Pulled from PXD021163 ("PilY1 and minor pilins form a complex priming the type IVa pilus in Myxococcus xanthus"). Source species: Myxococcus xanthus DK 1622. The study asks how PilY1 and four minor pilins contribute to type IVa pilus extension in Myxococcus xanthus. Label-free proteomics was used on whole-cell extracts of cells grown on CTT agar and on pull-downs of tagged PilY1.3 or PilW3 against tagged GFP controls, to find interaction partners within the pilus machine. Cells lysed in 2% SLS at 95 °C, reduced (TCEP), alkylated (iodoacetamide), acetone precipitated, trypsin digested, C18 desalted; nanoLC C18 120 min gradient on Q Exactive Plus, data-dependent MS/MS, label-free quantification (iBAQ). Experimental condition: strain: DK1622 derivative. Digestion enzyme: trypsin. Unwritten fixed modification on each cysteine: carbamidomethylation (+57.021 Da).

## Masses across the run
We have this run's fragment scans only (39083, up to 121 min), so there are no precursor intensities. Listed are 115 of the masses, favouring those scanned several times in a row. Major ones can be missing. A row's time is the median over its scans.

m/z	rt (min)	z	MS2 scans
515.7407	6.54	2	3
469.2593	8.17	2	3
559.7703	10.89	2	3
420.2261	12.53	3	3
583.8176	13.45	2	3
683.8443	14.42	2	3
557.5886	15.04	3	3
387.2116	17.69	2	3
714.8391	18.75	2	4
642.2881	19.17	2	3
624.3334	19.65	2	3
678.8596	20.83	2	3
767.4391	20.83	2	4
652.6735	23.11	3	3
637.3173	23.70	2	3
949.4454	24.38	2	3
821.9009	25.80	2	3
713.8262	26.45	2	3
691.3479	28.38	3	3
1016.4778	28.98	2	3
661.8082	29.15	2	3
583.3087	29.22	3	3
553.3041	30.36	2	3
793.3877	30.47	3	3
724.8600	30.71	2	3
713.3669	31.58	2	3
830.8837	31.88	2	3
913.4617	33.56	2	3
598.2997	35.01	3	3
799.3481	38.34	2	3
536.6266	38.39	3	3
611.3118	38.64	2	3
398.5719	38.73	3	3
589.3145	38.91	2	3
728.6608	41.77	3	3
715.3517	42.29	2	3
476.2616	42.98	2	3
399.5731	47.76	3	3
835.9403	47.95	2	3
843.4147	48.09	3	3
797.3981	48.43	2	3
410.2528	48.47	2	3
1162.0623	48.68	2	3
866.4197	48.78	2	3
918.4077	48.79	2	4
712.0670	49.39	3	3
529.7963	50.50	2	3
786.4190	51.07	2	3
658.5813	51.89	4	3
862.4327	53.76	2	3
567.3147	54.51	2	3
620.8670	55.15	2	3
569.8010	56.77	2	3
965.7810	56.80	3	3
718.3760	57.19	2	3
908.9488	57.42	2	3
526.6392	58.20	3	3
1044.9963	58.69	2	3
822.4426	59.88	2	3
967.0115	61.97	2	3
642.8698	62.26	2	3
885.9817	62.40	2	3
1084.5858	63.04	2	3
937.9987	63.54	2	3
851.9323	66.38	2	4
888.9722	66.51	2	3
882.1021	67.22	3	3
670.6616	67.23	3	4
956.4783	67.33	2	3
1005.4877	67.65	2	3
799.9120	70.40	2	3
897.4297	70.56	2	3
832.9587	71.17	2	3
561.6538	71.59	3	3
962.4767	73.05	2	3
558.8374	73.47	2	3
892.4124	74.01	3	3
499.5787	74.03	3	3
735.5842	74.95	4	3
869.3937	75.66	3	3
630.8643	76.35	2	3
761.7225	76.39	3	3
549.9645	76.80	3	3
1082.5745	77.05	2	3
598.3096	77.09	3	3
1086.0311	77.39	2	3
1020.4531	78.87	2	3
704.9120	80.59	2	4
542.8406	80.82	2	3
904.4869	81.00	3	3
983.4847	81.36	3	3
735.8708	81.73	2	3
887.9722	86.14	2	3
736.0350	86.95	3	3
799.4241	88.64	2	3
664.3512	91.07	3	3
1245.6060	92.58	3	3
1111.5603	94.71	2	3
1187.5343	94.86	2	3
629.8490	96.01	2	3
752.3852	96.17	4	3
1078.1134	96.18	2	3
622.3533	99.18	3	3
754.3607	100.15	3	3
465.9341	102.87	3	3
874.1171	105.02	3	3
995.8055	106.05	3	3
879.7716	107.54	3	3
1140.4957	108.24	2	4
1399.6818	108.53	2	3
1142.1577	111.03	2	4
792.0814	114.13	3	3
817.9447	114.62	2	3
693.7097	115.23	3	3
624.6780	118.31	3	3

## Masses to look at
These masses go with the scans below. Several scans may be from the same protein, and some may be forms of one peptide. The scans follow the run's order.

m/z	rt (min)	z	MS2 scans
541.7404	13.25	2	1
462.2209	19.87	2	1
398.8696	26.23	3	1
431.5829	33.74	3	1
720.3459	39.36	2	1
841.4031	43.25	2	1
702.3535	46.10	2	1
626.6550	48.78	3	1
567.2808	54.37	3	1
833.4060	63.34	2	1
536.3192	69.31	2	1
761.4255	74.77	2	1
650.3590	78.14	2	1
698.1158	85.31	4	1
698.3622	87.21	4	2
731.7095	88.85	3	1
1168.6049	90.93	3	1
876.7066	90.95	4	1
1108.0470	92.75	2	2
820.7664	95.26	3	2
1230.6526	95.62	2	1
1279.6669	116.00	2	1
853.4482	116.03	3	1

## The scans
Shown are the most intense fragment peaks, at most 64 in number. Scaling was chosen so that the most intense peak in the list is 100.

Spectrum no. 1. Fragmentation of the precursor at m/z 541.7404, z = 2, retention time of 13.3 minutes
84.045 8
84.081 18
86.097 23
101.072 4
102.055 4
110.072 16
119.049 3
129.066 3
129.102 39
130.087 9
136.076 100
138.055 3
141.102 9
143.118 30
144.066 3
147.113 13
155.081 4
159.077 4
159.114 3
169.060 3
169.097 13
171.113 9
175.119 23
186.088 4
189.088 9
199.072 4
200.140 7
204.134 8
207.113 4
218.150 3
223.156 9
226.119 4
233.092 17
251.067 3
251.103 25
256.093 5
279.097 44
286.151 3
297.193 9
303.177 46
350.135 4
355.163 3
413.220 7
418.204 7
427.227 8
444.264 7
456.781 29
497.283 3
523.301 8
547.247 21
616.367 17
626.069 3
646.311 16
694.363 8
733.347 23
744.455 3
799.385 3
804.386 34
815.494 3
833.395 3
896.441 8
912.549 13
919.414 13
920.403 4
Interpreted peaks:
m/z 175.119: y1
m/z 303.177: y2
m/z 418.204: y3
m/z 547.247: y4
m/z 646.311: y5
m/z 733.347: y6
m/z 804.386: y7
m/z 919.414: y8
m/z 279.097: b2
m/z 350.135: b3
m/z 286.151: y2-NH3
m/z 251.103: a2
m/z 159.077: int AS
m/z 84.045: E-H2O immonium
m/z 101.072: Q immonium
m/z 102.055: E immonium
m/z 136.076: Y immonium
Plausible peptides: {"YDASVEDQR": 0.99}
Source protein: Peptide ABC transporter substrate-binding protein (MXAN_5183, Q1D1Y7)

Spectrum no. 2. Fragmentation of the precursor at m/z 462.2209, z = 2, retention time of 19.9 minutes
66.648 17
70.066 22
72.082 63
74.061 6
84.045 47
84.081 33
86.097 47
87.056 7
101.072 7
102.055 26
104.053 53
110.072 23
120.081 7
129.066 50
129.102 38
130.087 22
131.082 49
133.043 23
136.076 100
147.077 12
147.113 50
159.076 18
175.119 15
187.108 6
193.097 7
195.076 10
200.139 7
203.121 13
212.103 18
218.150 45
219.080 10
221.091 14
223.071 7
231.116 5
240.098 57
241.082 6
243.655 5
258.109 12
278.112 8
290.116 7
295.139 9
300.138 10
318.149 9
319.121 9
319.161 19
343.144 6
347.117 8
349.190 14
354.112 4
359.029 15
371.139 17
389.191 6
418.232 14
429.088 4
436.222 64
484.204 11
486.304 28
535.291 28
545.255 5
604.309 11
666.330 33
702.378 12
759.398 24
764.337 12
Interpreted peaks:
m/z 147.113: y1
m/z 218.150: y2
m/z 349.190: y3
m/z 436.222: y4
m/z 535.291: y5
m/z 666.330: y6
m/z 258.109: b2
m/z 129.102: y1-H2O
m/z 130.087: y1-NH3
m/z 200.139: y2-H2O
m/z 240.098: b2-H2O
m/z 241.082: b2-NH3
m/z 371.139: b3-H2O
m/z 102.055: a1
m/z 290.116: int SMA
m/z 300.138: int MVS-H2O
m/z 318.149: int MVS
m/z 72.082: V immonium
m/z 84.045: E-H2O immonium
m/z 84.081: K-NH3 immonium
m/z 101.072: Q immonium
m/z 104.053: M immonium
Plausible peptides: {"EQMVSMAK": 0.99}
Source protein: Uncharacterized protein (MXAN_1120, Q1DD93)

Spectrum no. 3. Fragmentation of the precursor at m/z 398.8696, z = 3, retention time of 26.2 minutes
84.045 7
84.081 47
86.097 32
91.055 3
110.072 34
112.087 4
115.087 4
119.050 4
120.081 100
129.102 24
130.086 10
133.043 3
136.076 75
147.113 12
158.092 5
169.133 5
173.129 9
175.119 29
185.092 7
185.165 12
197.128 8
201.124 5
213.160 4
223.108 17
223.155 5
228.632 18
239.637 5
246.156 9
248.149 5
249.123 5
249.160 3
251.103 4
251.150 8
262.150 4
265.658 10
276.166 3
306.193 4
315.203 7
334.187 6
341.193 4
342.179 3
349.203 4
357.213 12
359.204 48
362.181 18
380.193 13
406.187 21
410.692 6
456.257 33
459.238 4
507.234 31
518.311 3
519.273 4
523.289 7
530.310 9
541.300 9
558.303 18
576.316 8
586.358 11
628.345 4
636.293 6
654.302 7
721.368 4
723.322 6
Interpreted peaks:
m/z 175.119: y1
m/z 246.156: y2
m/z 406.187: y3
m/z 507.234: y4
m/z 654.302: y5
m/z 357.213: b3
m/z 541.300: b5
m/z 158.092: y1-NH3
m/z 636.293: y5-H2O
m/z 723.322: y6-H2O
m/z 410.692: y7-H2O^2
m/z 523.289: b5-H2O
m/z 262.150: b5-H2O^2
m/z 84.081: K-NH3 immonium
m/z 86.097: L/I immonium
m/z 112.087: R-NH3 immonium
m/z 120.081: F immonium
m/z 133.043: C(cam) immonium
Plausible peptides: {"KLDPSFTCAR": 0.99}
Source protein: Type I phosphodiesterase/nucleotide pyrophosphatase family protein (MXAN_4303, Q1D4E5)

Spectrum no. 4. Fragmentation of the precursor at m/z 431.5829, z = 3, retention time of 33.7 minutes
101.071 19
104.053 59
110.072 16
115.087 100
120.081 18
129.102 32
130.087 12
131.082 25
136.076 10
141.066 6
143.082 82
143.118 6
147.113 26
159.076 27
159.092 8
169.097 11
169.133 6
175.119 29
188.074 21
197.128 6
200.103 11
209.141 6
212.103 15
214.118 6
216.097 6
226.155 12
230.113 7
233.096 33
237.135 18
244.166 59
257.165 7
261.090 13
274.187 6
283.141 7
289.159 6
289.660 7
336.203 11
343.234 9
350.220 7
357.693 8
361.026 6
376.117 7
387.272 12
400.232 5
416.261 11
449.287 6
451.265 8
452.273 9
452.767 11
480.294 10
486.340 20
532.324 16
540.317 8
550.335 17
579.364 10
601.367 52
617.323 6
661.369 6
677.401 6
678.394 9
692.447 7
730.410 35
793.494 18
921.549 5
Interpreted peaks:
m/z 147.113: y1
m/z 244.166: y2
m/z 343.234: y3
m/z 480.294: y4
m/z 579.364: y5
m/z 692.447: y6
m/z 793.494: y7
m/z 921.549: y8
m/z 540.317: y10^2
m/z 143.082: b2
m/z 214.118: b3
m/z 129.102: y1-H2O
m/z 130.087: y1-NH3
m/z 226.155: y2-H2O
m/z 452.273: y8-H2O^2
m/z 452.767: y8-NH3^2
m/z 283.141: b4-H2O
m/z 115.087: a2
m/z 212.103: int AAS-H2O
m/z 230.113: int AAS
m/z 336.203: int VHV
m/z 350.220: int LVH
m/z 449.287: int LVHV
m/z 451.265: int TLVH
m/z 101.071: Q immonium
m/z 110.072: H immonium
Plausible peptides: {"AAASAQTLVHVPK": 0.99}
Source protein: Uncharacterized protein (MXAN_1120, Q1DD93)

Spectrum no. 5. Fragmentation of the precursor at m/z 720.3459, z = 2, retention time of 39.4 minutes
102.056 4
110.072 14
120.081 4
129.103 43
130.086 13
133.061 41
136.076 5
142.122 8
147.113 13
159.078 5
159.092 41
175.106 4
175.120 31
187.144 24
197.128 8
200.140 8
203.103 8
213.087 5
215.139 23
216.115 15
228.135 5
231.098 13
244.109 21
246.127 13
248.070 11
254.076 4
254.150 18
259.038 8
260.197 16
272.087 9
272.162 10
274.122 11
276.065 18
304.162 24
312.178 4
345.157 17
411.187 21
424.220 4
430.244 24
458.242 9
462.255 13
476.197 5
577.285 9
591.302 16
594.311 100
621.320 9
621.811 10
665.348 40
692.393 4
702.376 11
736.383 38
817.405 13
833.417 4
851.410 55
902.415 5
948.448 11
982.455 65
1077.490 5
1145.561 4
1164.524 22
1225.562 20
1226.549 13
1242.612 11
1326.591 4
Interpreted peaks:
m/z 175.120: y1
m/z 312.178: y2
m/z 594.311: y6
m/z 665.348: y7
m/z 736.383: y8
m/z 851.410: y9
m/z 982.455: y10
m/z 1225.562: y12
m/z 1326.591: y13
m/z 215.139: b2
m/z 272.162: b3
m/z 458.242: b4
m/z 577.285: y6-NH3
m/z 833.417: y9-H2O
m/z 197.128: b2-H2O
m/z 254.150: b3-H2O
m/z 187.144: a2
m/z 430.244: a4
m/z 159.078: int TG
m/z 216.115: int GW-CO
m/z 244.109: int GW
m/z 345.157: int TGW
m/z 476.197: int TGWM
m/z 110.072: H immonium
m/z 159.092: W immonium
Plausible peptides: {"ITGWMDAAPGGAHR": 0.99}
Source protein: Uncharacterized protein (MXAN_1120, Q1DD93)

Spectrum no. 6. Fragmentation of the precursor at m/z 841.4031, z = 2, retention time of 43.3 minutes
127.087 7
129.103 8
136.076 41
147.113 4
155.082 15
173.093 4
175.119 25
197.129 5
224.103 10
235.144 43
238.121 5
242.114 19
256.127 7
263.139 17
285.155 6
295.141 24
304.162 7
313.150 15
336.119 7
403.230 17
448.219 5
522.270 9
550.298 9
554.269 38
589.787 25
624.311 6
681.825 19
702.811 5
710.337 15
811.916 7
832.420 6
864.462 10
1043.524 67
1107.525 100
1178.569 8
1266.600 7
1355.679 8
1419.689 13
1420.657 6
Interpreted peaks:
m/z 175.119: y1
m/z 304.162: y2
m/z 403.230: y3
m/z 550.298: y4
m/z 1107.525: y9
m/z 554.269: y9^2
m/z 1178.569: y10
m/z 589.787: y10^2
m/z 681.825: y12^2
m/z 1419.689: y13
m/z 710.337: y13^2
m/z 263.139: b2
m/z 1043.524: y9-CH4SO
m/z 522.270: y9-CH4SO^2
m/z 1355.679: y13-CH4SO
m/z 235.144: a2
m/z 127.087: int GP-CO
m/z 155.082: int GP
m/z 224.103: int GPS-H2O
m/z 238.121: int PSA-H2O
m/z 242.114: int GPS
m/z 256.127: int PSA
m/z 313.150: int GPSA
m/z 136.076: Y immonium
Plausible peptides: {"YVGPSAPNM[Oxidation]QAFVER": 0.99}
Source protein: Type I phosphodiesterase/nucleotide pyrophosphatase family protein (MXAN_4303, Q1D4E5)

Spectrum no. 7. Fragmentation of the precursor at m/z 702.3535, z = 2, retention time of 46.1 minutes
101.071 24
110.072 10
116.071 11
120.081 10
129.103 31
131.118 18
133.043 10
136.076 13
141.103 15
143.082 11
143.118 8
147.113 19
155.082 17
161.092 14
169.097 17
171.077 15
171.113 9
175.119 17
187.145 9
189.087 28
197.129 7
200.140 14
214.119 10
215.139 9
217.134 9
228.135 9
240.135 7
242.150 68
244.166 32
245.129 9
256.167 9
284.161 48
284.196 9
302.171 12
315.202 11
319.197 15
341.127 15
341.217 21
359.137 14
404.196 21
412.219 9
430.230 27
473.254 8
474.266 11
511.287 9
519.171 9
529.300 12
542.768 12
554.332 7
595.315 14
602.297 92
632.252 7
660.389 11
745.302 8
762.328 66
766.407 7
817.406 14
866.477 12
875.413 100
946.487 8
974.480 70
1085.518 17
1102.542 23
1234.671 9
Interpreted peaks:
m/z 147.113: y1
m/z 244.166: y2
m/z 404.196: y3
m/z 602.297: y5
m/z 762.328: y6
m/z 875.413: y7
m/z 974.480: y8
m/z 1102.542: y9
m/z 189.087: b2
m/z 302.171: b3
m/z 430.230: b4
m/z 529.300: b5
m/z 129.103: y1-H2O
m/z 745.302: y6-NH3
m/z 1085.518: y9-NH3
m/z 542.768: y9-H2O^2
m/z 171.077: b2-H2O
m/z 284.161: b3-H2O
m/z 412.219: b4-H2O
m/z 511.287: b5-H2O
m/z 161.092: a2
m/z 187.145: int TL-CO
m/z 197.129: int TL-H2O
m/z 200.140: int QV-CO
m/z 215.139: int TL
m/z 228.135: int QV
m/z 242.150: int LQ
m/z 341.127: int CPT-H2O
m/z 341.217: int LQV
m/z 359.137: int CPT
m/z 519.171: int CPTC
m/z 101.071: Q immonium
m/z 133.043: C(cam) immonium
Plausible peptides: {"STLQVLCPTCPK": 0.99}
Source protein: Uncharacterized protein (MXAN_1120, Q1DD93)

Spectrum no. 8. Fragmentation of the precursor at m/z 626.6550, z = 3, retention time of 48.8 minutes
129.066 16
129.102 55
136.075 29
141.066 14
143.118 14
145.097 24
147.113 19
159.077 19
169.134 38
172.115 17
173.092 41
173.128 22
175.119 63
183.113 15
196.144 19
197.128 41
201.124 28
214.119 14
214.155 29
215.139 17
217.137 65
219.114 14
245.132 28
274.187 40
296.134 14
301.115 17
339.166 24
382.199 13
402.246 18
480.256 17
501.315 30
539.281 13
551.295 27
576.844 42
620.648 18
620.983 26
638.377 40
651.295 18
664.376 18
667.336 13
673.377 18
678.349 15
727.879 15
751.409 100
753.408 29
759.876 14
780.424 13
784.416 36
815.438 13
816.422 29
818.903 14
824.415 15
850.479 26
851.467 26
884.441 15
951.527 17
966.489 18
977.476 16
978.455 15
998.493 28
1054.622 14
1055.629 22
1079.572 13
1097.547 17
Interpreted peaks:
m/z 175.119: y1
m/z 274.187: y2
m/z 402.246: y3
m/z 501.315: y4
m/z 638.377: y5
m/z 753.408: y6
m/z 884.441: y7
m/z 998.493: y8
m/z 1097.547: y9
m/z 818.903: y14^2
m/z 759.876: y13-NH3^2
m/z 651.295: b6-NH3
m/z 382.199: b7-H2O^2
m/z 977.476: b9-NH3
m/z 214.155: a2
m/z 620.648: prec-H2O^3
m/z 620.983: prec-NH3^3
m/z 296.134: int TGH
Plausible peptides: {"QLTGHMLVNMDHVQVR": 0.99}
Source protein: Uncharacterized protein (MXAN_1120, Q1DD93)

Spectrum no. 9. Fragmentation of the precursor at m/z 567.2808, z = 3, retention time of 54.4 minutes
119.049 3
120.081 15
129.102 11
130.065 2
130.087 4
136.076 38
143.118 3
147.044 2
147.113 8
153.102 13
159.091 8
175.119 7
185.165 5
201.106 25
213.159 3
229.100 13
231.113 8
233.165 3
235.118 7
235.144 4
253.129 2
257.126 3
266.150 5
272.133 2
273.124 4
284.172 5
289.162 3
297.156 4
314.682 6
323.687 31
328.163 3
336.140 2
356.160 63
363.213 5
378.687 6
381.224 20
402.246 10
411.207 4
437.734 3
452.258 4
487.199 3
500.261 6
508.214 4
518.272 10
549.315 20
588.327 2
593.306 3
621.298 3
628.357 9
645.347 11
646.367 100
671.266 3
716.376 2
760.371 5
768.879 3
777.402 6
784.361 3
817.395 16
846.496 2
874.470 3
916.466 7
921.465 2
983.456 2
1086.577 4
Interpreted peaks:
m/z 175.119: y1
m/z 289.162: y2
m/z 402.246: y3
m/z 588.327: y4
m/z 645.347: y5
m/z 760.371: y6
m/z 817.395: y7
m/z 916.466: y8
m/z 1086.577: y10
m/z 768.879: y14^2
m/z 336.140: b6^2
m/z 784.361: b7
m/z 272.133: y2-NH3
m/z 508.214: int PSEHG
m/z 621.298: int PSEHGI
m/z 136.076: Y immonium
m/z 159.091: W immonium
Plausible peptides: {"YPSEHGIVGDGWLNR": 0.99}
Source protein: Type I phosphodiesterase/nucleotide pyrophosphatase family protein (MXAN_4303, Q1D4E5)

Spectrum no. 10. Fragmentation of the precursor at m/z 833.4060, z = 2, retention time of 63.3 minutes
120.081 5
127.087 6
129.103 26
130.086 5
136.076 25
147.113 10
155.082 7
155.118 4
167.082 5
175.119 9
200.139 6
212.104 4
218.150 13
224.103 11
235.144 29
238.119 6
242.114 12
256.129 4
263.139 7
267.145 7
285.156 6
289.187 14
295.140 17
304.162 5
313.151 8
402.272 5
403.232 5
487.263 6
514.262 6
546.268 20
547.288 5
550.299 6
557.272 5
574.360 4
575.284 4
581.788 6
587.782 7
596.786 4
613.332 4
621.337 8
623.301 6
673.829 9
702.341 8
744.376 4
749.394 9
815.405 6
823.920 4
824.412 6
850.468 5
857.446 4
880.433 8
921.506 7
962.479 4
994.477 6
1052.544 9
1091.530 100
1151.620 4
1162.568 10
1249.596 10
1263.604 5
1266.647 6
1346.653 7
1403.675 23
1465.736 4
Compared with scan 6, this peptide measures about 15.99 Da lighter. Recurring here: scan 6's b2, y1, y2, y3 and y4. Shifted by that mass, divided by the ion's charge: that scan's y9 to 1091.530, y9^2 to 546.268, y10 to 1162.568, y10^2 to 581.788, y12^2 to 673.829.
Interpreted peaks:
m/z 175.119: y1
m/z 304.162: y2
m/z 403.232: y3
m/z 550.299: y4
m/z 621.337: y5
m/z 749.394: y6
m/z 880.433: y7
m/z 994.477: y8
m/z 1091.530: y9
m/z 546.268: y9^2
m/z 1162.568: y10
m/z 581.788: y10^2
m/z 1249.596: y11
m/z 1346.653: y12
m/z 673.829: y12^2
m/z 1403.675: y13
m/z 702.341: y13^2
m/z 263.139: b2
m/z 575.284: b6
m/z 557.272: b6-H2O
m/z 235.144: a2
m/z 547.288: a6
m/z 127.087: int GP-CO
m/z 155.082: int GP
m/z 212.104: int PN
m/z 224.103: int GPS-H2O
m/z 238.119: int PSA-H2O
m/z 242.114: int GPS
m/z 256.129: int PSA
m/z 313.151: int GPSA
m/z 120.081: F immonium
m/z 136.076: Y immonium
Plausible peptides: {"YVGPSAPNMQAFVER": 0.99}
Source protein: Type I phosphodiesterase/nucleotide pyrophosphatase family protein (MXAN_4303, Q1D4E5)
Probably co-isolated: KAAQDVMAFETALAAK, charge 2, m/z 832.94; its peaks: y1 147.113, b2 200.139, y2 218.150, y3 289.187, y4 402.272, b5 514.262, y6 574.360, b6 613.332, b7 744.376, b8 815.405, y8 850.468, y9 921.506, b9 962.479, y10 1052.544, y11 1151.620, b12 1263.604, y12 1266.647, y14 1465.736

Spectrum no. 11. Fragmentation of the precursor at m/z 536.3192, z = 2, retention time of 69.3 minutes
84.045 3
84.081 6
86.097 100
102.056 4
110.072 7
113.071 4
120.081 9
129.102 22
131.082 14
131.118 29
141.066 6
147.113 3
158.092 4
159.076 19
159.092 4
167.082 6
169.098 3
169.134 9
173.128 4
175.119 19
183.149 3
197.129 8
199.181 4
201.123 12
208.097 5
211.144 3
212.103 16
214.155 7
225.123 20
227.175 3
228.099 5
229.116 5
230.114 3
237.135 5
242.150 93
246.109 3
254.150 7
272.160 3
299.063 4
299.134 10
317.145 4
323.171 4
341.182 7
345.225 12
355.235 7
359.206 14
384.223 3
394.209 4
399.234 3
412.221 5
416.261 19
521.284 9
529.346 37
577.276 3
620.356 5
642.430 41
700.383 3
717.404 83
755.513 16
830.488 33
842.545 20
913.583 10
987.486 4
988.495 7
Interpreted peaks:
m/z 175.119: y1
m/z 521.284: y4
m/z 620.356: y5
m/z 717.404: y6
m/z 359.206: y6^2
m/z 830.488: y7
m/z 242.150: b2
m/z 355.235: b3
m/z 158.092: y1-NH3
m/z 700.383: y6-NH3
m/z 225.123: b2-NH3
m/z 214.155: a2
m/z 169.134: int PV-CO
m/z 183.149: int LP-CO
m/z 197.129: int PV
m/z 211.144: int LP
m/z 84.045: Q-NH3 immonium
m/z 86.097: L/I immonium
m/z 120.081: F immonium
Plausible peptides: {"LQLPVFQAR": 0.99}
Source protein: Uncharacterized protein (MXAN_1120, Q1DD93)

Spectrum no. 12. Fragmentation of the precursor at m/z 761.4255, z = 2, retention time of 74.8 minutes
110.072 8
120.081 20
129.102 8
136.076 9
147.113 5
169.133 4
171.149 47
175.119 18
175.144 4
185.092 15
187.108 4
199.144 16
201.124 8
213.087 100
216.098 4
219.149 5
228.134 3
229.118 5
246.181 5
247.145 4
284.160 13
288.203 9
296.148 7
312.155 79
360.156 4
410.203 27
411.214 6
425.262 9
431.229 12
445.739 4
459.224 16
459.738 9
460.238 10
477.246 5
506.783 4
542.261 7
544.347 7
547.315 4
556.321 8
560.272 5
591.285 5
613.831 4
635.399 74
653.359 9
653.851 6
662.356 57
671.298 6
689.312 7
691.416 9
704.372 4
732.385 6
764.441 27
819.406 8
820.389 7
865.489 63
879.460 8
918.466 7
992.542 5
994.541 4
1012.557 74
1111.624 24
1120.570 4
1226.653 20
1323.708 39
Interpreted peaks:
m/z 175.119: y1
m/z 288.203: y2
m/z 425.262: y3
m/z 635.399: y5
m/z 764.441: y6
m/z 865.489: y7
m/z 1012.557: y8
m/z 506.783: y8^2
m/z 1111.624: y9
m/z 556.321: y9^2
m/z 1226.653: y10
m/z 613.831: y10^2
m/z 1323.708: y11
m/z 662.356: y11^2
m/z 199.144: b2
m/z 994.541: y8-H2O
m/z 547.315: y9-H2O^2
m/z 171.149: a2
m/z 185.092: int PD-CO
m/z 213.087: int PD
m/z 219.149: int VF-CO
m/z 247.145: int VF
m/z 312.155: int VPD
m/z 459.224: int PDVF
m/z 477.246: int EPLH
m/z 560.272: int PDVFT
m/z 689.312: int PDVFTE
m/z 110.072: H immonium
m/z 120.081: F immonium
Plausible peptides: {"VVPDVFTEPLHLR": 0.99}
Source protein: Type I phosphodiesterase/nucleotide pyrophosphatase family protein (MXAN_4303, Q1D4E5)

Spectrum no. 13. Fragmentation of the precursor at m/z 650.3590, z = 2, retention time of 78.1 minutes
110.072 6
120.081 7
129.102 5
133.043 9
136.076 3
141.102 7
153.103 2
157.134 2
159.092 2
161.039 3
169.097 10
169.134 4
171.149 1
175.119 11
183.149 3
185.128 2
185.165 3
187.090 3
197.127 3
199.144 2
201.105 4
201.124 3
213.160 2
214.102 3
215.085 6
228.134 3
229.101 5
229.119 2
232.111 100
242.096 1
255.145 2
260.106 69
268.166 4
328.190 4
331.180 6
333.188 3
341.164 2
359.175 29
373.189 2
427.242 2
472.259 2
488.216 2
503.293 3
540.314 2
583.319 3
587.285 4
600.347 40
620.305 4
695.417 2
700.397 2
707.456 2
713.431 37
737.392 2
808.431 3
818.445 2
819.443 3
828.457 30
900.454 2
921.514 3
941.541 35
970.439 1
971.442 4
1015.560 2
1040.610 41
Interpreted peaks:
m/z 175.119: y1
m/z 333.188: y3
m/z 503.293: y5
m/z 600.347: y6
m/z 713.431: y7
m/z 828.457: y8
m/z 941.541: y9
m/z 1040.610: y10
m/z 260.106: b2
m/z 359.175: b3
m/z 472.259: b4
m/z 587.285: b5
m/z 583.319: y6-NH3
m/z 695.417: y7-H2O
m/z 242.096: b2-H2O
m/z 341.164: b3-H2O
m/z 133.043: a1
m/z 232.111: a2
m/z 331.180: a3
m/z 171.149: int VV-CO
m/z 185.165: int VL-CO
m/z 199.144: int VV
m/z 201.124: int LS
m/z 213.160: int VL
m/z 229.119: int LD
m/z 268.166: int LPG
Plausible peptides: {"CVVLDLPGLSAR": 0.99}
Source protein: Type I phosphodiesterase/nucleotide pyrophosphatase family protein (MXAN_4303, Q1D4E5)

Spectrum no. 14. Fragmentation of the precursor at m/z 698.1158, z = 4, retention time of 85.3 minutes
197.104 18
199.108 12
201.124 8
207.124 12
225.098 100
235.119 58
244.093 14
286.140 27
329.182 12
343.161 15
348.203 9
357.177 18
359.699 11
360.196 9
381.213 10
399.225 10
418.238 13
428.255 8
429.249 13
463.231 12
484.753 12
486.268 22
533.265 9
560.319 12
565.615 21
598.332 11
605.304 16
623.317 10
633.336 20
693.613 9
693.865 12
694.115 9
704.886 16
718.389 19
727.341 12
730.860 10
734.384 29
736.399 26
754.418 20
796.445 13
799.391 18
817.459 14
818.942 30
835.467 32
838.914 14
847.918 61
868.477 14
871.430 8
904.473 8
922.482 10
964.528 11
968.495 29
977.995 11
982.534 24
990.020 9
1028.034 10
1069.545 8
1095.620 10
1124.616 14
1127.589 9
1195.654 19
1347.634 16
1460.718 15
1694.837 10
Interpreted peaks:
m/z 429.249: y4
m/z 486.268: y5
m/z 633.336: y6
m/z 734.384: y7
m/z 968.495: y9
m/z 484.753: y9^2
m/z 1069.545: y10
m/z 1347.634: y12
m/z 1460.718: y13
m/z 730.860: y13^2
m/z 799.391: y14^2
m/z 533.265: y14^3
m/z 1694.837: y15
m/z 847.918: y15^2
m/z 565.615: y15^3
m/z 977.995: y17^2
m/z 1127.589: y20^2
m/z 225.098: b2
m/z 623.317: b6
m/z 736.399: b7
m/z 835.467: b8
m/z 418.238: b8^2
m/z 982.534: b9
m/z 1095.620: b10
m/z 201.124: y2-NH3
m/z 838.914: y15-H2O^2
m/z 605.304: b6-H2O
m/z 718.389: b7-H2O
m/z 359.699: b7-H2O^2
m/z 817.459: b8-H2O
m/z 964.528: b9-H2O
m/z 197.104: a2
m/z 693.613: prec-H2O^4
m/z 693.865: prec-NH3^4
m/z 199.108: int PT
m/z 207.124: int PH-CO
m/z 235.119: int PH
m/z 348.203: int LPH
m/z 399.225: int SPTL
m/z 463.231: int PHLD
m/z 727.341: int PHLDYT
m/z 694.115: prec-NH3^4+i
Plausible peptides: {"HSPTLSLVFLPHLDYTPHTFGPNAK": 0.99}
Source protein: Type I phosphodiesterase/nucleotide pyrophosphatase family protein (MXAN_4303, Q1D4E5)
Probably co-isolated: LGDAVEVNVATNLVHSLGQR, charge 3, m/z 698.04; its peaks: b3 286.140, b4 357.177, y5 560.319, y7 796.445, y10 1124.616, y11 1195.654

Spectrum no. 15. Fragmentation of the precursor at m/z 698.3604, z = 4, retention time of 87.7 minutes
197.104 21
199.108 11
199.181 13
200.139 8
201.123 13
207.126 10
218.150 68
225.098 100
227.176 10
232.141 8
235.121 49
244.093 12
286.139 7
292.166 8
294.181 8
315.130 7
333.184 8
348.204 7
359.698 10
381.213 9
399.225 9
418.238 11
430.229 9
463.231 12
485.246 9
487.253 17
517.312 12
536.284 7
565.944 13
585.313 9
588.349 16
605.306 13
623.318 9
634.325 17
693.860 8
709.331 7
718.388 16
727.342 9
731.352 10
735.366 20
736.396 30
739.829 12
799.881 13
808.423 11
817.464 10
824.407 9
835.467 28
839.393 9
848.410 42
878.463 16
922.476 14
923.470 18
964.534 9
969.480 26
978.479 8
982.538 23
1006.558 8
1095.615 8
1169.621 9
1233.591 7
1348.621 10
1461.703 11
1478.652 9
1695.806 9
Interpreted peaks:
m/z 218.150: y2
m/z 430.229: y4
m/z 487.253: y5
m/z 634.325: y6
m/z 735.366: y7
m/z 969.480: y9
m/z 485.246: y9^2
m/z 1233.591: y11
m/z 1348.621: y12
m/z 1461.703: y13
m/z 731.352: y13^2
m/z 799.881: y14^2
m/z 1695.806: y15
m/z 848.410: y15^2
m/z 565.944: y15^3
m/z 978.479: y17^2
m/z 225.098: b2
m/z 536.284: b5
m/z 623.318: b6
m/z 736.396: b7
m/z 835.467: b8
m/z 418.238: b8^2
m/z 982.538: b9
m/z 1095.615: b10
m/z 200.139: y2-H2O
m/z 201.123: y2-NH3
m/z 235.121: y5-H2O^2
m/z 605.306: b6-H2O
m/z 718.388: b7-H2O
m/z 359.698: b7-H2O^2
m/z 817.464: b8-H2O
m/z 964.534: b9-H2O
m/z 197.104: a2
m/z 693.860: prec-H2O^4
m/z 199.108: int PT
m/z 286.139: int SPT
m/z 348.204: int LPH
m/z 399.225: int SPTL
m/z 463.231: int PHLD
m/z 727.342: int PHLDYT
Plausible peptides: {"HSPTLSLVFLPHLDYTPHTFGPDAK": 0.99}
Source protein: Type I phosphodiesterase/nucleotide pyrophosphatase family protein (MXAN_4303, Q1D4E5) (or a close relative)

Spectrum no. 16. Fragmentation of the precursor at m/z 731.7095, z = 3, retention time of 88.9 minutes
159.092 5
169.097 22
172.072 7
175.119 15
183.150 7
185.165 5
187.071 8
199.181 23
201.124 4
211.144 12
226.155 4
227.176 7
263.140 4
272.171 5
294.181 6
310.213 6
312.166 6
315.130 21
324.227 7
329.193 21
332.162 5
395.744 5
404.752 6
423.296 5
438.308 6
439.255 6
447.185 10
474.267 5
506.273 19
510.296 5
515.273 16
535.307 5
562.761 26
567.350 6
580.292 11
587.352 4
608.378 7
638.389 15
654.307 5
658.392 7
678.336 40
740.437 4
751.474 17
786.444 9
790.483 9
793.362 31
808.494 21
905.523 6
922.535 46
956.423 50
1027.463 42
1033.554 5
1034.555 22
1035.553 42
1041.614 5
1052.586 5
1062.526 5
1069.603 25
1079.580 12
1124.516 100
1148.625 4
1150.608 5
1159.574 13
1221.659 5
Interpreted peaks:
m/z 175.119: y1
m/z 272.171: y2
m/z 329.193: y3
m/z 515.273: y4
m/z 678.336: y5
m/z 793.362: y6
m/z 956.423: y7
m/z 1027.463: y8
m/z 1124.516: y9
m/z 562.761: y9^2
m/z 226.155: b2
m/z 438.308: b4
m/z 567.350: b5
m/z 638.389: b6
m/z 751.474: b7
m/z 808.494: b8
m/z 404.752: b8^2
m/z 922.535: b9
m/z 1069.603: b10
m/z 535.307: b10^2
m/z 312.166: y3-NH3
m/z 211.144: b4-NH3^2
m/z 790.483: b8-H2O
m/z 395.744: b8-H2O^2
m/z 1052.586: b10-NH3
m/z 1041.614: a10
m/z 169.097: int PA
m/z 172.072: int GN
m/z 310.213: int PLV
m/z 332.162: int PAY
m/z 439.255: int PLVE
m/z 447.185: int PAYD
m/z 510.296: int PLVEA
m/z 159.092: W immonium
Plausible peptides: {"KPLVEALGNFPAYDYWGPR": 0.99}
Source protein: Type I phosphodiesterase/nucleotide pyrophosphatase family protein (MXAN_4303, Q1D4E5)

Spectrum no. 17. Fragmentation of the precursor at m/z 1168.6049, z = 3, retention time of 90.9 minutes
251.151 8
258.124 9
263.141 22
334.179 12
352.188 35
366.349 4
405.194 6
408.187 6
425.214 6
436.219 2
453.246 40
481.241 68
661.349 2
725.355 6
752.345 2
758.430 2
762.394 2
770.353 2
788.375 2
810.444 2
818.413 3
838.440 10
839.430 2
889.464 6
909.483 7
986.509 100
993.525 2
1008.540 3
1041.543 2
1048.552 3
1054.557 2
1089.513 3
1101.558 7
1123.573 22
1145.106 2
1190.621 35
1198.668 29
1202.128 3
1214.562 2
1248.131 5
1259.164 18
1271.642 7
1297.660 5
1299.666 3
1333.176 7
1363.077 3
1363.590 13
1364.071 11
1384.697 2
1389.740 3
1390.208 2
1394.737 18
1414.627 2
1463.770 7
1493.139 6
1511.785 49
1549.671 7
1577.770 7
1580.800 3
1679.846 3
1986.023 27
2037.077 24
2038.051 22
Interpreted peaks:
m/z 818.413: y8
m/z 889.464: y9
m/z 986.509: y10
m/z 1101.558: y11
m/z 1271.642: y13
m/z 1190.621: y23^2
m/z 1248.131: y24^2
m/z 1297.660: y25^2
m/z 1333.176: y26^2
m/z 1389.740: y27^2
m/z 1511.785: y29^2
m/z 481.241: b4
m/z 725.355: b6
m/z 838.440: b7
m/z 909.483: b8
m/z 1008.540: b9
m/z 1123.573: b10
m/z 661.349: b12^2
m/z 1145.106: b21^2
m/z 1259.164: b23^2
m/z 436.219: y9-H2O^2
m/z 453.246: a4
m/z 251.151: int LH
Plausible peptides: {"TELHPFLAVDPTRPQSLSELGLDPAGPATVSMR at M+1": 0.90}
Source protein: Uncharacterized protein (MXAN_1120, Q1DD93)

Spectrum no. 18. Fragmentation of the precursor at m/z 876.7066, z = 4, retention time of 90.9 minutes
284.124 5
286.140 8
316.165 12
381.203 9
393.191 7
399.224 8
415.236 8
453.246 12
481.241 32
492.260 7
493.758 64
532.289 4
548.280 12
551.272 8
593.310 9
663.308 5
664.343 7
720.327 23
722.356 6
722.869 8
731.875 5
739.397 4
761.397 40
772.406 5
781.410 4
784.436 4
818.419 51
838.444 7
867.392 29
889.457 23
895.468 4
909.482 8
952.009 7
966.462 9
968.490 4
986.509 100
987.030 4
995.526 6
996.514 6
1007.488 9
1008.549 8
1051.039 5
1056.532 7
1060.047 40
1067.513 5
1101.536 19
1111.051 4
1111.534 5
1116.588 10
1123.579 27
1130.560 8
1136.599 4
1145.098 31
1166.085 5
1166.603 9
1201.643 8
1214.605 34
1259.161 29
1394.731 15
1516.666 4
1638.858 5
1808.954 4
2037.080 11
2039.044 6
Interpreted peaks:
m/z 393.191: y3
m/z 492.260: y4
m/z 593.310: y5
m/z 664.343: y6
m/z 761.397: y7
m/z 381.203: y7^2
m/z 818.419: y8
m/z 889.457: y9
m/z 986.509: y10
m/z 493.758: y10^2
m/z 1101.536: y11
m/z 551.272: y11^2
m/z 481.241: b4
m/z 838.444: b7
m/z 909.482: b8
m/z 1008.549: b9
m/z 1123.579: b10
m/z 739.397: b13^2
m/z 895.468: b16^2
m/z 952.009: b17^2
m/z 995.526: b18^2
m/z 1060.047: b19^2
m/z 1116.588: b20^2
m/z 1145.098: b21^2
m/z 1201.643: b22^2
m/z 1259.161: b23^2
m/z 1051.039: b19-H2O^2
m/z 453.246: a4
m/z 284.124: int DPA
m/z 286.140: int AVD
m/z 399.224: int LAVD
Plausible peptides: {"TELHPFLAVDPTRPQSLSELGLDPAGPATVSMR at M+1": 0.99}
Source protein: Uncharacterized protein (MXAN_1120, Q1DD93)

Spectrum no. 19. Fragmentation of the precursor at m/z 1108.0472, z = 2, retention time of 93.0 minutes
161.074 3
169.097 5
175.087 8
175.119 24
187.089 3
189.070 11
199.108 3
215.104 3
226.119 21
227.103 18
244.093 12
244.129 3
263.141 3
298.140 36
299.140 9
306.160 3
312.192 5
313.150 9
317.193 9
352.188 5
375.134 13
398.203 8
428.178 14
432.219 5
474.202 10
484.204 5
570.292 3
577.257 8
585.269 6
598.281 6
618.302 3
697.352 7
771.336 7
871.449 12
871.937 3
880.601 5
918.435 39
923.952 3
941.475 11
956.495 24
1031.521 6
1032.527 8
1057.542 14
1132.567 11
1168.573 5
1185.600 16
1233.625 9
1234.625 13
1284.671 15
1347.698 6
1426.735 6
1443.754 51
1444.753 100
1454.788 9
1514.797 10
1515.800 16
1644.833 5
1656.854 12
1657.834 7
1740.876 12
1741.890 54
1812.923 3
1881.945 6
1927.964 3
Interpreted peaks:
m/z 175.119: y1
m/z 317.193: y3
m/z 432.219: y4
m/z 618.302: y5
m/z 956.495: y8
m/z 1057.542: y9
m/z 1185.600: y10
m/z 1284.671: y11
m/z 1454.788: y13
m/z 1881.945: y17
m/z 941.475: y17^2
m/z 1168.573: y10-NH3
m/z 306.160: a2
m/z 313.150: int PQS
m/z 428.178: int PQSD
m/z 598.281: int PQSDGL
Plausible peptides: {"FWPQSDGLVQTPQLWDAAR": 0.99}
Source protein: Type I phosphodiesterase/nucleotide pyrophosphatase family protein (MXAN_4303, Q1D4E5)

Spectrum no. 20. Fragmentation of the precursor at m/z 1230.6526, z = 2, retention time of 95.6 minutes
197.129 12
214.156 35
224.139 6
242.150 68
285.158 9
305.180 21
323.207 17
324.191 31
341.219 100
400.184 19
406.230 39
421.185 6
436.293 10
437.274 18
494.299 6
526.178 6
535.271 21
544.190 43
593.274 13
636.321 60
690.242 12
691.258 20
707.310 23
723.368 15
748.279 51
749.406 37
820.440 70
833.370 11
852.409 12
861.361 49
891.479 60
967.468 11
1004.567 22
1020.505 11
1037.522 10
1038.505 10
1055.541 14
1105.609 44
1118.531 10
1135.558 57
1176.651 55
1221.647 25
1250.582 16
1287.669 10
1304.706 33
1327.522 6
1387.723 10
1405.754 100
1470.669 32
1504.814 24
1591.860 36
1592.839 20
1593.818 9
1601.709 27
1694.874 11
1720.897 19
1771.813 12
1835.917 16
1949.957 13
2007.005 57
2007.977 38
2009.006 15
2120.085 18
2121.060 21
Interpreted peaks:
m/z 305.180: y3
m/z 406.230: y4
m/z 535.271: y5
m/z 636.321: y6
m/z 749.406: y7
m/z 820.440: y8
m/z 891.479: y9
m/z 1004.567: y10
m/z 1105.609: y11
m/z 1176.651: y12
m/z 1304.706: y13
m/z 1405.754: y14
m/z 1504.814: y15
m/z 1591.860: y16
m/z 1720.897: y17
m/z 1835.917: y18
m/z 1949.957: y19
m/z 2007.005: y20
m/z 2120.085: y21
m/z 242.150: b2
m/z 341.219: b3
m/z 1055.541: b10
m/z 1287.669: y13-NH3
m/z 1387.723: y14-H2O
m/z 224.139: b2-H2O
m/z 323.207: b3-H2O
m/z 324.191: b3-NH3
m/z 436.293: b4-H2O
m/z 437.274: b4-NH3
m/z 494.299: b5-NH3
m/z 723.368: b7-NH3
m/z 852.409: b8-NH3
m/z 1037.522: b10-H2O
m/z 1038.505: b10-NH3
m/z 1694.874: b17-NH3
m/z 214.156: a2
m/z 1221.647: prec-H2O^2
m/z 285.158: int LGN
m/z 400.184: int LGND
Plausible peptides: {"QLVLGNDESVTQATLAALTETGTK": 0.90}
Source protein: Uncharacterized protein (MXAN_1120, Q1DD93)

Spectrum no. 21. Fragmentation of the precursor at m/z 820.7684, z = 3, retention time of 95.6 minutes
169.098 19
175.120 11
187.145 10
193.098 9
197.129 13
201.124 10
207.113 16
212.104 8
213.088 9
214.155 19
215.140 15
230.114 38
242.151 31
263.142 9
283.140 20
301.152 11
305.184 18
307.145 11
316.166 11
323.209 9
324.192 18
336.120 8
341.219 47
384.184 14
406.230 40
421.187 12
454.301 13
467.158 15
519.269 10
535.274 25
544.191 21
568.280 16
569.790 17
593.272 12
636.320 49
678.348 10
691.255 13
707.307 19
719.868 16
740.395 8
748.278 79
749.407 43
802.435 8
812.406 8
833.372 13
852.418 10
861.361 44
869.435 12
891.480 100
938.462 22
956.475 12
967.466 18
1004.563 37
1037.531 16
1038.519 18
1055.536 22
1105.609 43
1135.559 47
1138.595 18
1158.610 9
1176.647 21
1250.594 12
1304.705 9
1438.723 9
Same neutral mass as scan 20, at another charge and at about the same time. Recurring here: that scan's y5, y6, y7, y9, y10, y11, y12 and y13.
Interpreted peaks:
m/z 305.184: y3
m/z 406.230: y4
m/z 535.274: y5
m/z 636.320: y6
m/z 749.407: y7
m/z 891.480: y9
m/z 1004.563: y10
m/z 1105.609: y11
m/z 1176.647: y12
m/z 1304.705: y13
m/z 242.151: b2
m/z 341.219: b3
m/z 454.301: b4
m/z 740.395: b7
m/z 869.435: b8
m/z 956.475: b9
m/z 1055.536: b10
m/z 802.435: y8-H2O
m/z 323.209: b3-H2O
m/z 324.192: b3-NH3
m/z 852.418: b8-NH3
m/z 938.462: b9-H2O
m/z 1037.531: b10-H2O
m/z 1038.519: b10-NH3
m/z 1438.723: b14-H2O
m/z 214.155: a2
m/z 187.145: int TL-CO
m/z 197.129: int TL-H2O
m/z 201.124: int VT
m/z 212.104: int TQ-H2O
m/z 215.140: int TL
m/z 230.114: int TQ
m/z 283.140: int TQA-H2O
m/z 301.152: int TQA
Plausible peptides: {"QLVLGNDESVTQATLAALTETGTK": 0.99}
Source protein: Uncharacterized protein (MXAN_1120, Q1DD93)

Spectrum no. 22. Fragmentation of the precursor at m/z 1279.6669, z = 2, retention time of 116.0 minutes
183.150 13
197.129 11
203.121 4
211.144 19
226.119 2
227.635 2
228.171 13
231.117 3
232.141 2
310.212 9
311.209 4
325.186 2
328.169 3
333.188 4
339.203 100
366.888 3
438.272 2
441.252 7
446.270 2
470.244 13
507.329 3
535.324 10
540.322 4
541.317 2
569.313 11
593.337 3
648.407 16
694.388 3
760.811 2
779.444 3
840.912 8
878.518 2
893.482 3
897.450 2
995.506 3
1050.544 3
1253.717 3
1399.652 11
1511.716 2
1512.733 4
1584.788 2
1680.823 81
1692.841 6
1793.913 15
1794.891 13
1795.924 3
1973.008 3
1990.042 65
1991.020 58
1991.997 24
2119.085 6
Interpreted peaks:
m/z 232.141: y2
m/z 333.188: y3
m/z 446.270: y4
m/z 593.337: y5
m/z 694.388: y6
m/z 893.482: y8
m/z 1399.652: y12
m/z 1512.733: y13
m/z 1680.823: y15
m/z 840.912: y15^2
m/z 897.450: y16^2
m/z 1990.042: y18
m/z 995.506: y18^2
m/z 231.117: b2
m/z 328.169: b3
m/z 441.252: b4
m/z 569.313: b5
m/z 878.518: b8
m/z 1793.913: b16
m/z 1973.008: y18-NH3
m/z 1050.544: y19-H2O^2
m/z 203.121: a2
m/z 541.317: a5
m/z 183.150: int PL-CO
m/z 197.129: int VP
m/z 211.144: int PL
m/z 226.119: int QP
m/z 310.212: int VPL
m/z 325.186: int QPV
m/z 339.203: int PLQ
m/z 438.272: int VPLQ
m/z 535.324: int PLQPV
m/z 648.407: int PLQPVL
Plausible peptides: {"MVPLQPVLPALNCTMQATFLTGR": 0.99}
Source protein: Type I phosphodiesterase/nucleotide pyrophosphatase family protein (MXAN_4303, Q1D4E5)

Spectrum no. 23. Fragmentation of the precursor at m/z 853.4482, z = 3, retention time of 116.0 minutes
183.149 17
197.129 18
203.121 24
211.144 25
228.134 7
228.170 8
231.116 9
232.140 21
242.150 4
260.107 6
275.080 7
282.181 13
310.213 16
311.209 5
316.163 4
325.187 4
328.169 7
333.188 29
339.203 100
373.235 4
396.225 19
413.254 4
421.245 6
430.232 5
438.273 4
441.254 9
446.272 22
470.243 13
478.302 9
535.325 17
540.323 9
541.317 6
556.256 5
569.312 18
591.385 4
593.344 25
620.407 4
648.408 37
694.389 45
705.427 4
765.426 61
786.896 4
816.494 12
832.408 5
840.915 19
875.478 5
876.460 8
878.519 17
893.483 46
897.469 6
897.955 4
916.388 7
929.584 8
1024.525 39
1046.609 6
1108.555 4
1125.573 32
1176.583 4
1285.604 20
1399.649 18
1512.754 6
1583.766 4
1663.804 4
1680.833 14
Same neutral mass as scan 22, at another charge and at about the same time. Shared peaks include that scan's y3, y4, y5, y6, y8, y12, y15 and y15^2.
Interpreted peaks:
m/z 232.140: y2
m/z 333.188: y3
m/z 446.272: y4
m/z 593.344: y5
m/z 694.389: y6
m/z 893.483: y8
m/z 1024.525: y9
m/z 1125.573: y10
m/z 1285.604: y11
m/z 1399.649: y12
m/z 1583.766: y14
m/z 1680.833: y15
m/z 840.915: y15^2
m/z 231.116: b2
m/z 328.169: b3
m/z 441.254: b4
m/z 569.312: b5
m/z 765.426: b7
m/z 878.519: b8
m/z 1046.609: b10
m/z 316.163: y3-NH3
m/z 875.478: y8-H2O
m/z 876.460: y8-NH3
m/z 1108.555: y10-NH3
m/z 1663.804: y15-NH3
m/z 832.408: y15-NH3^2
m/z 203.121: a2
m/z 541.317: a5
m/z 183.149: int PL-CO
m/z 197.129: int VP
m/z 211.144: int PL
m/z 228.134: int LN
m/z 242.150: int LQ
m/z 260.107: int MQ
m/z 275.080: int NC
m/z 282.181: int LPA
m/z 310.213: int VPL
m/z 325.187: int QPV
m/z 339.203: int PLQ
m/z 396.225: int PALN
m/z 438.273: int VPLQ
m/z 478.302: int PVLPA
m/z 535.325: int PLQPV
m/z 556.256: int PALNC
m/z 591.385: int PVLPAL
m/z 648.408: int PLQPVL
Plausible peptides: {"MVPLQPVLPALNCTMQATFLTGR": 0.99}
Source protein: Type I phosphodiesterase/nucleotide pyrophosphatase family protein (MXAN_4303, Q1D4E5)

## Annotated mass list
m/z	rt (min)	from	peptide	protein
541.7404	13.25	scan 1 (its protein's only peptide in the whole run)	YDASVEDQR	Peptide ABC transporter substrate-binding protein (Q1D1Y7) (rests on one peptide)
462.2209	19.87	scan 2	EQMVSMAK	Uncharacterized protein (Q1DD93)
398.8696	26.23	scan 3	KLDPSFTCAR	Type I phosphodiesterase/nucleotide pyrophosphatase family protein (Q1D4E5)
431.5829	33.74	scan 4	AAASAQTLVHVPK	Uncharacterized protein (Q1DD93)
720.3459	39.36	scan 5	ITGWMDAAPGGAHR	Uncharacterized protein (Q1DD93)
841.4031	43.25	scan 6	YVGPSAPNM[Oxidation]QAFVER	Type I phosphodiesterase/nucleotide pyrophosphatase family protein (Q1D4E5)
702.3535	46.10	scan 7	STLQVLCPTCPK	Uncharacterized protein (Q1DD93)
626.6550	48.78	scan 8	QLTGHMLVNMDHVQVR	Uncharacterized protein (Q1DD93)
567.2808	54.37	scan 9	YPSEHGIVGDGWLNR	Type I phosphodiesterase/nucleotide pyrophosphatase family protein (Q1D4E5)
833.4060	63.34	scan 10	YVGPSAPNMQAFVER	Type I phosphodiesterase/nucleotide pyrophosphatase family protein (Q1D4E5)
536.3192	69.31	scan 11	LQLPVFQAR	Uncharacterized protein (Q1DD93)
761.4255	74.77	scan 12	VVPDVFTEPLHLR	Type I phosphodiesterase/nucleotide pyrophosphatase family protein (Q1D4E5)
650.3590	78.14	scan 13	CVVLDLPGLSAR	Type I phosphodiesterase/nucleotide pyrophosphatase family protein (Q1D4E5)
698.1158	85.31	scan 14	HSPTLSLVFLPHLDYTPHTFGPNAK	Type I phosphodiesterase/nucleotide pyrophosphatase family protein (Q1D4E5)
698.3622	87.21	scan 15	HSPTLSLVFLPHLDYTPHTFGPDAK	Type I phosphodiesterase/nucleotide pyrophosphatase family protein (Q1D4E5) (or a close relative)
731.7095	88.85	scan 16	KPLVEALGNFPAYDYWGPR	Type I phosphodiesterase/nucleotide pyrophosphatase family protein (Q1D4E5)
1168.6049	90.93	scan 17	TELHPFLAVDPTRPQSLSELGLDPAGPATVSMR at M+1	Uncharacterized protein (Q1DD93)
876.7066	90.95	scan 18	TELHPFLAVDPTRPQSLSELGLDPAGPATVSMR at M+1	Uncharacterized protein (Q1DD93)
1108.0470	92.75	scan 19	FWPQSDGLVQTPQLWDAAR	Type I phosphodiesterase/nucleotide pyrophosphatase family protein (Q1D4E5)
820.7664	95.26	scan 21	QLVLGNDESVTQATLAALTETGTK	Uncharacterized protein (Q1DD93)
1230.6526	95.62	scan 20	QLVLGNDESVTQATLAALTETGTK	Uncharacterized protein (Q1DD93)
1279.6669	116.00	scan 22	MVPLQPVLPALNCTMQATFLTGR	Type I phosphodiesterase/nucleotide pyrophosphatase family protein (Q1D4E5)
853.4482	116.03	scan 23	MVPLQPVLPALNCTMQATFLTGR	Type I phosphodiesterase/nucleotide pyrophosphatase family protein (Q1D4E5)

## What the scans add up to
- Scans 2, 4, 5, 7, 8, 11, 17, 18, 20 and 21: 8 peptides of Uncharacterized protein (MXAN_1120, Q1DD93). These scans cover residues 49-61, 89-121, 248-256, 290-309, 314-329, 393-416 and 468-481 of its 491 residues.
- Scans 3, 6, 9, 10, 12, 13, 14, 15, 16, 19, 22 and 23: 10 peptides of Type I phosphodiesterase/nucleotide pyrophosphatase family protein (MXAN_4303, Q1D4E5). These scans cover residues 4-30, 33-70, 77-105, 132-163 and 183-207 of its 461 residues. 1 of the peptides could also come from a close relative.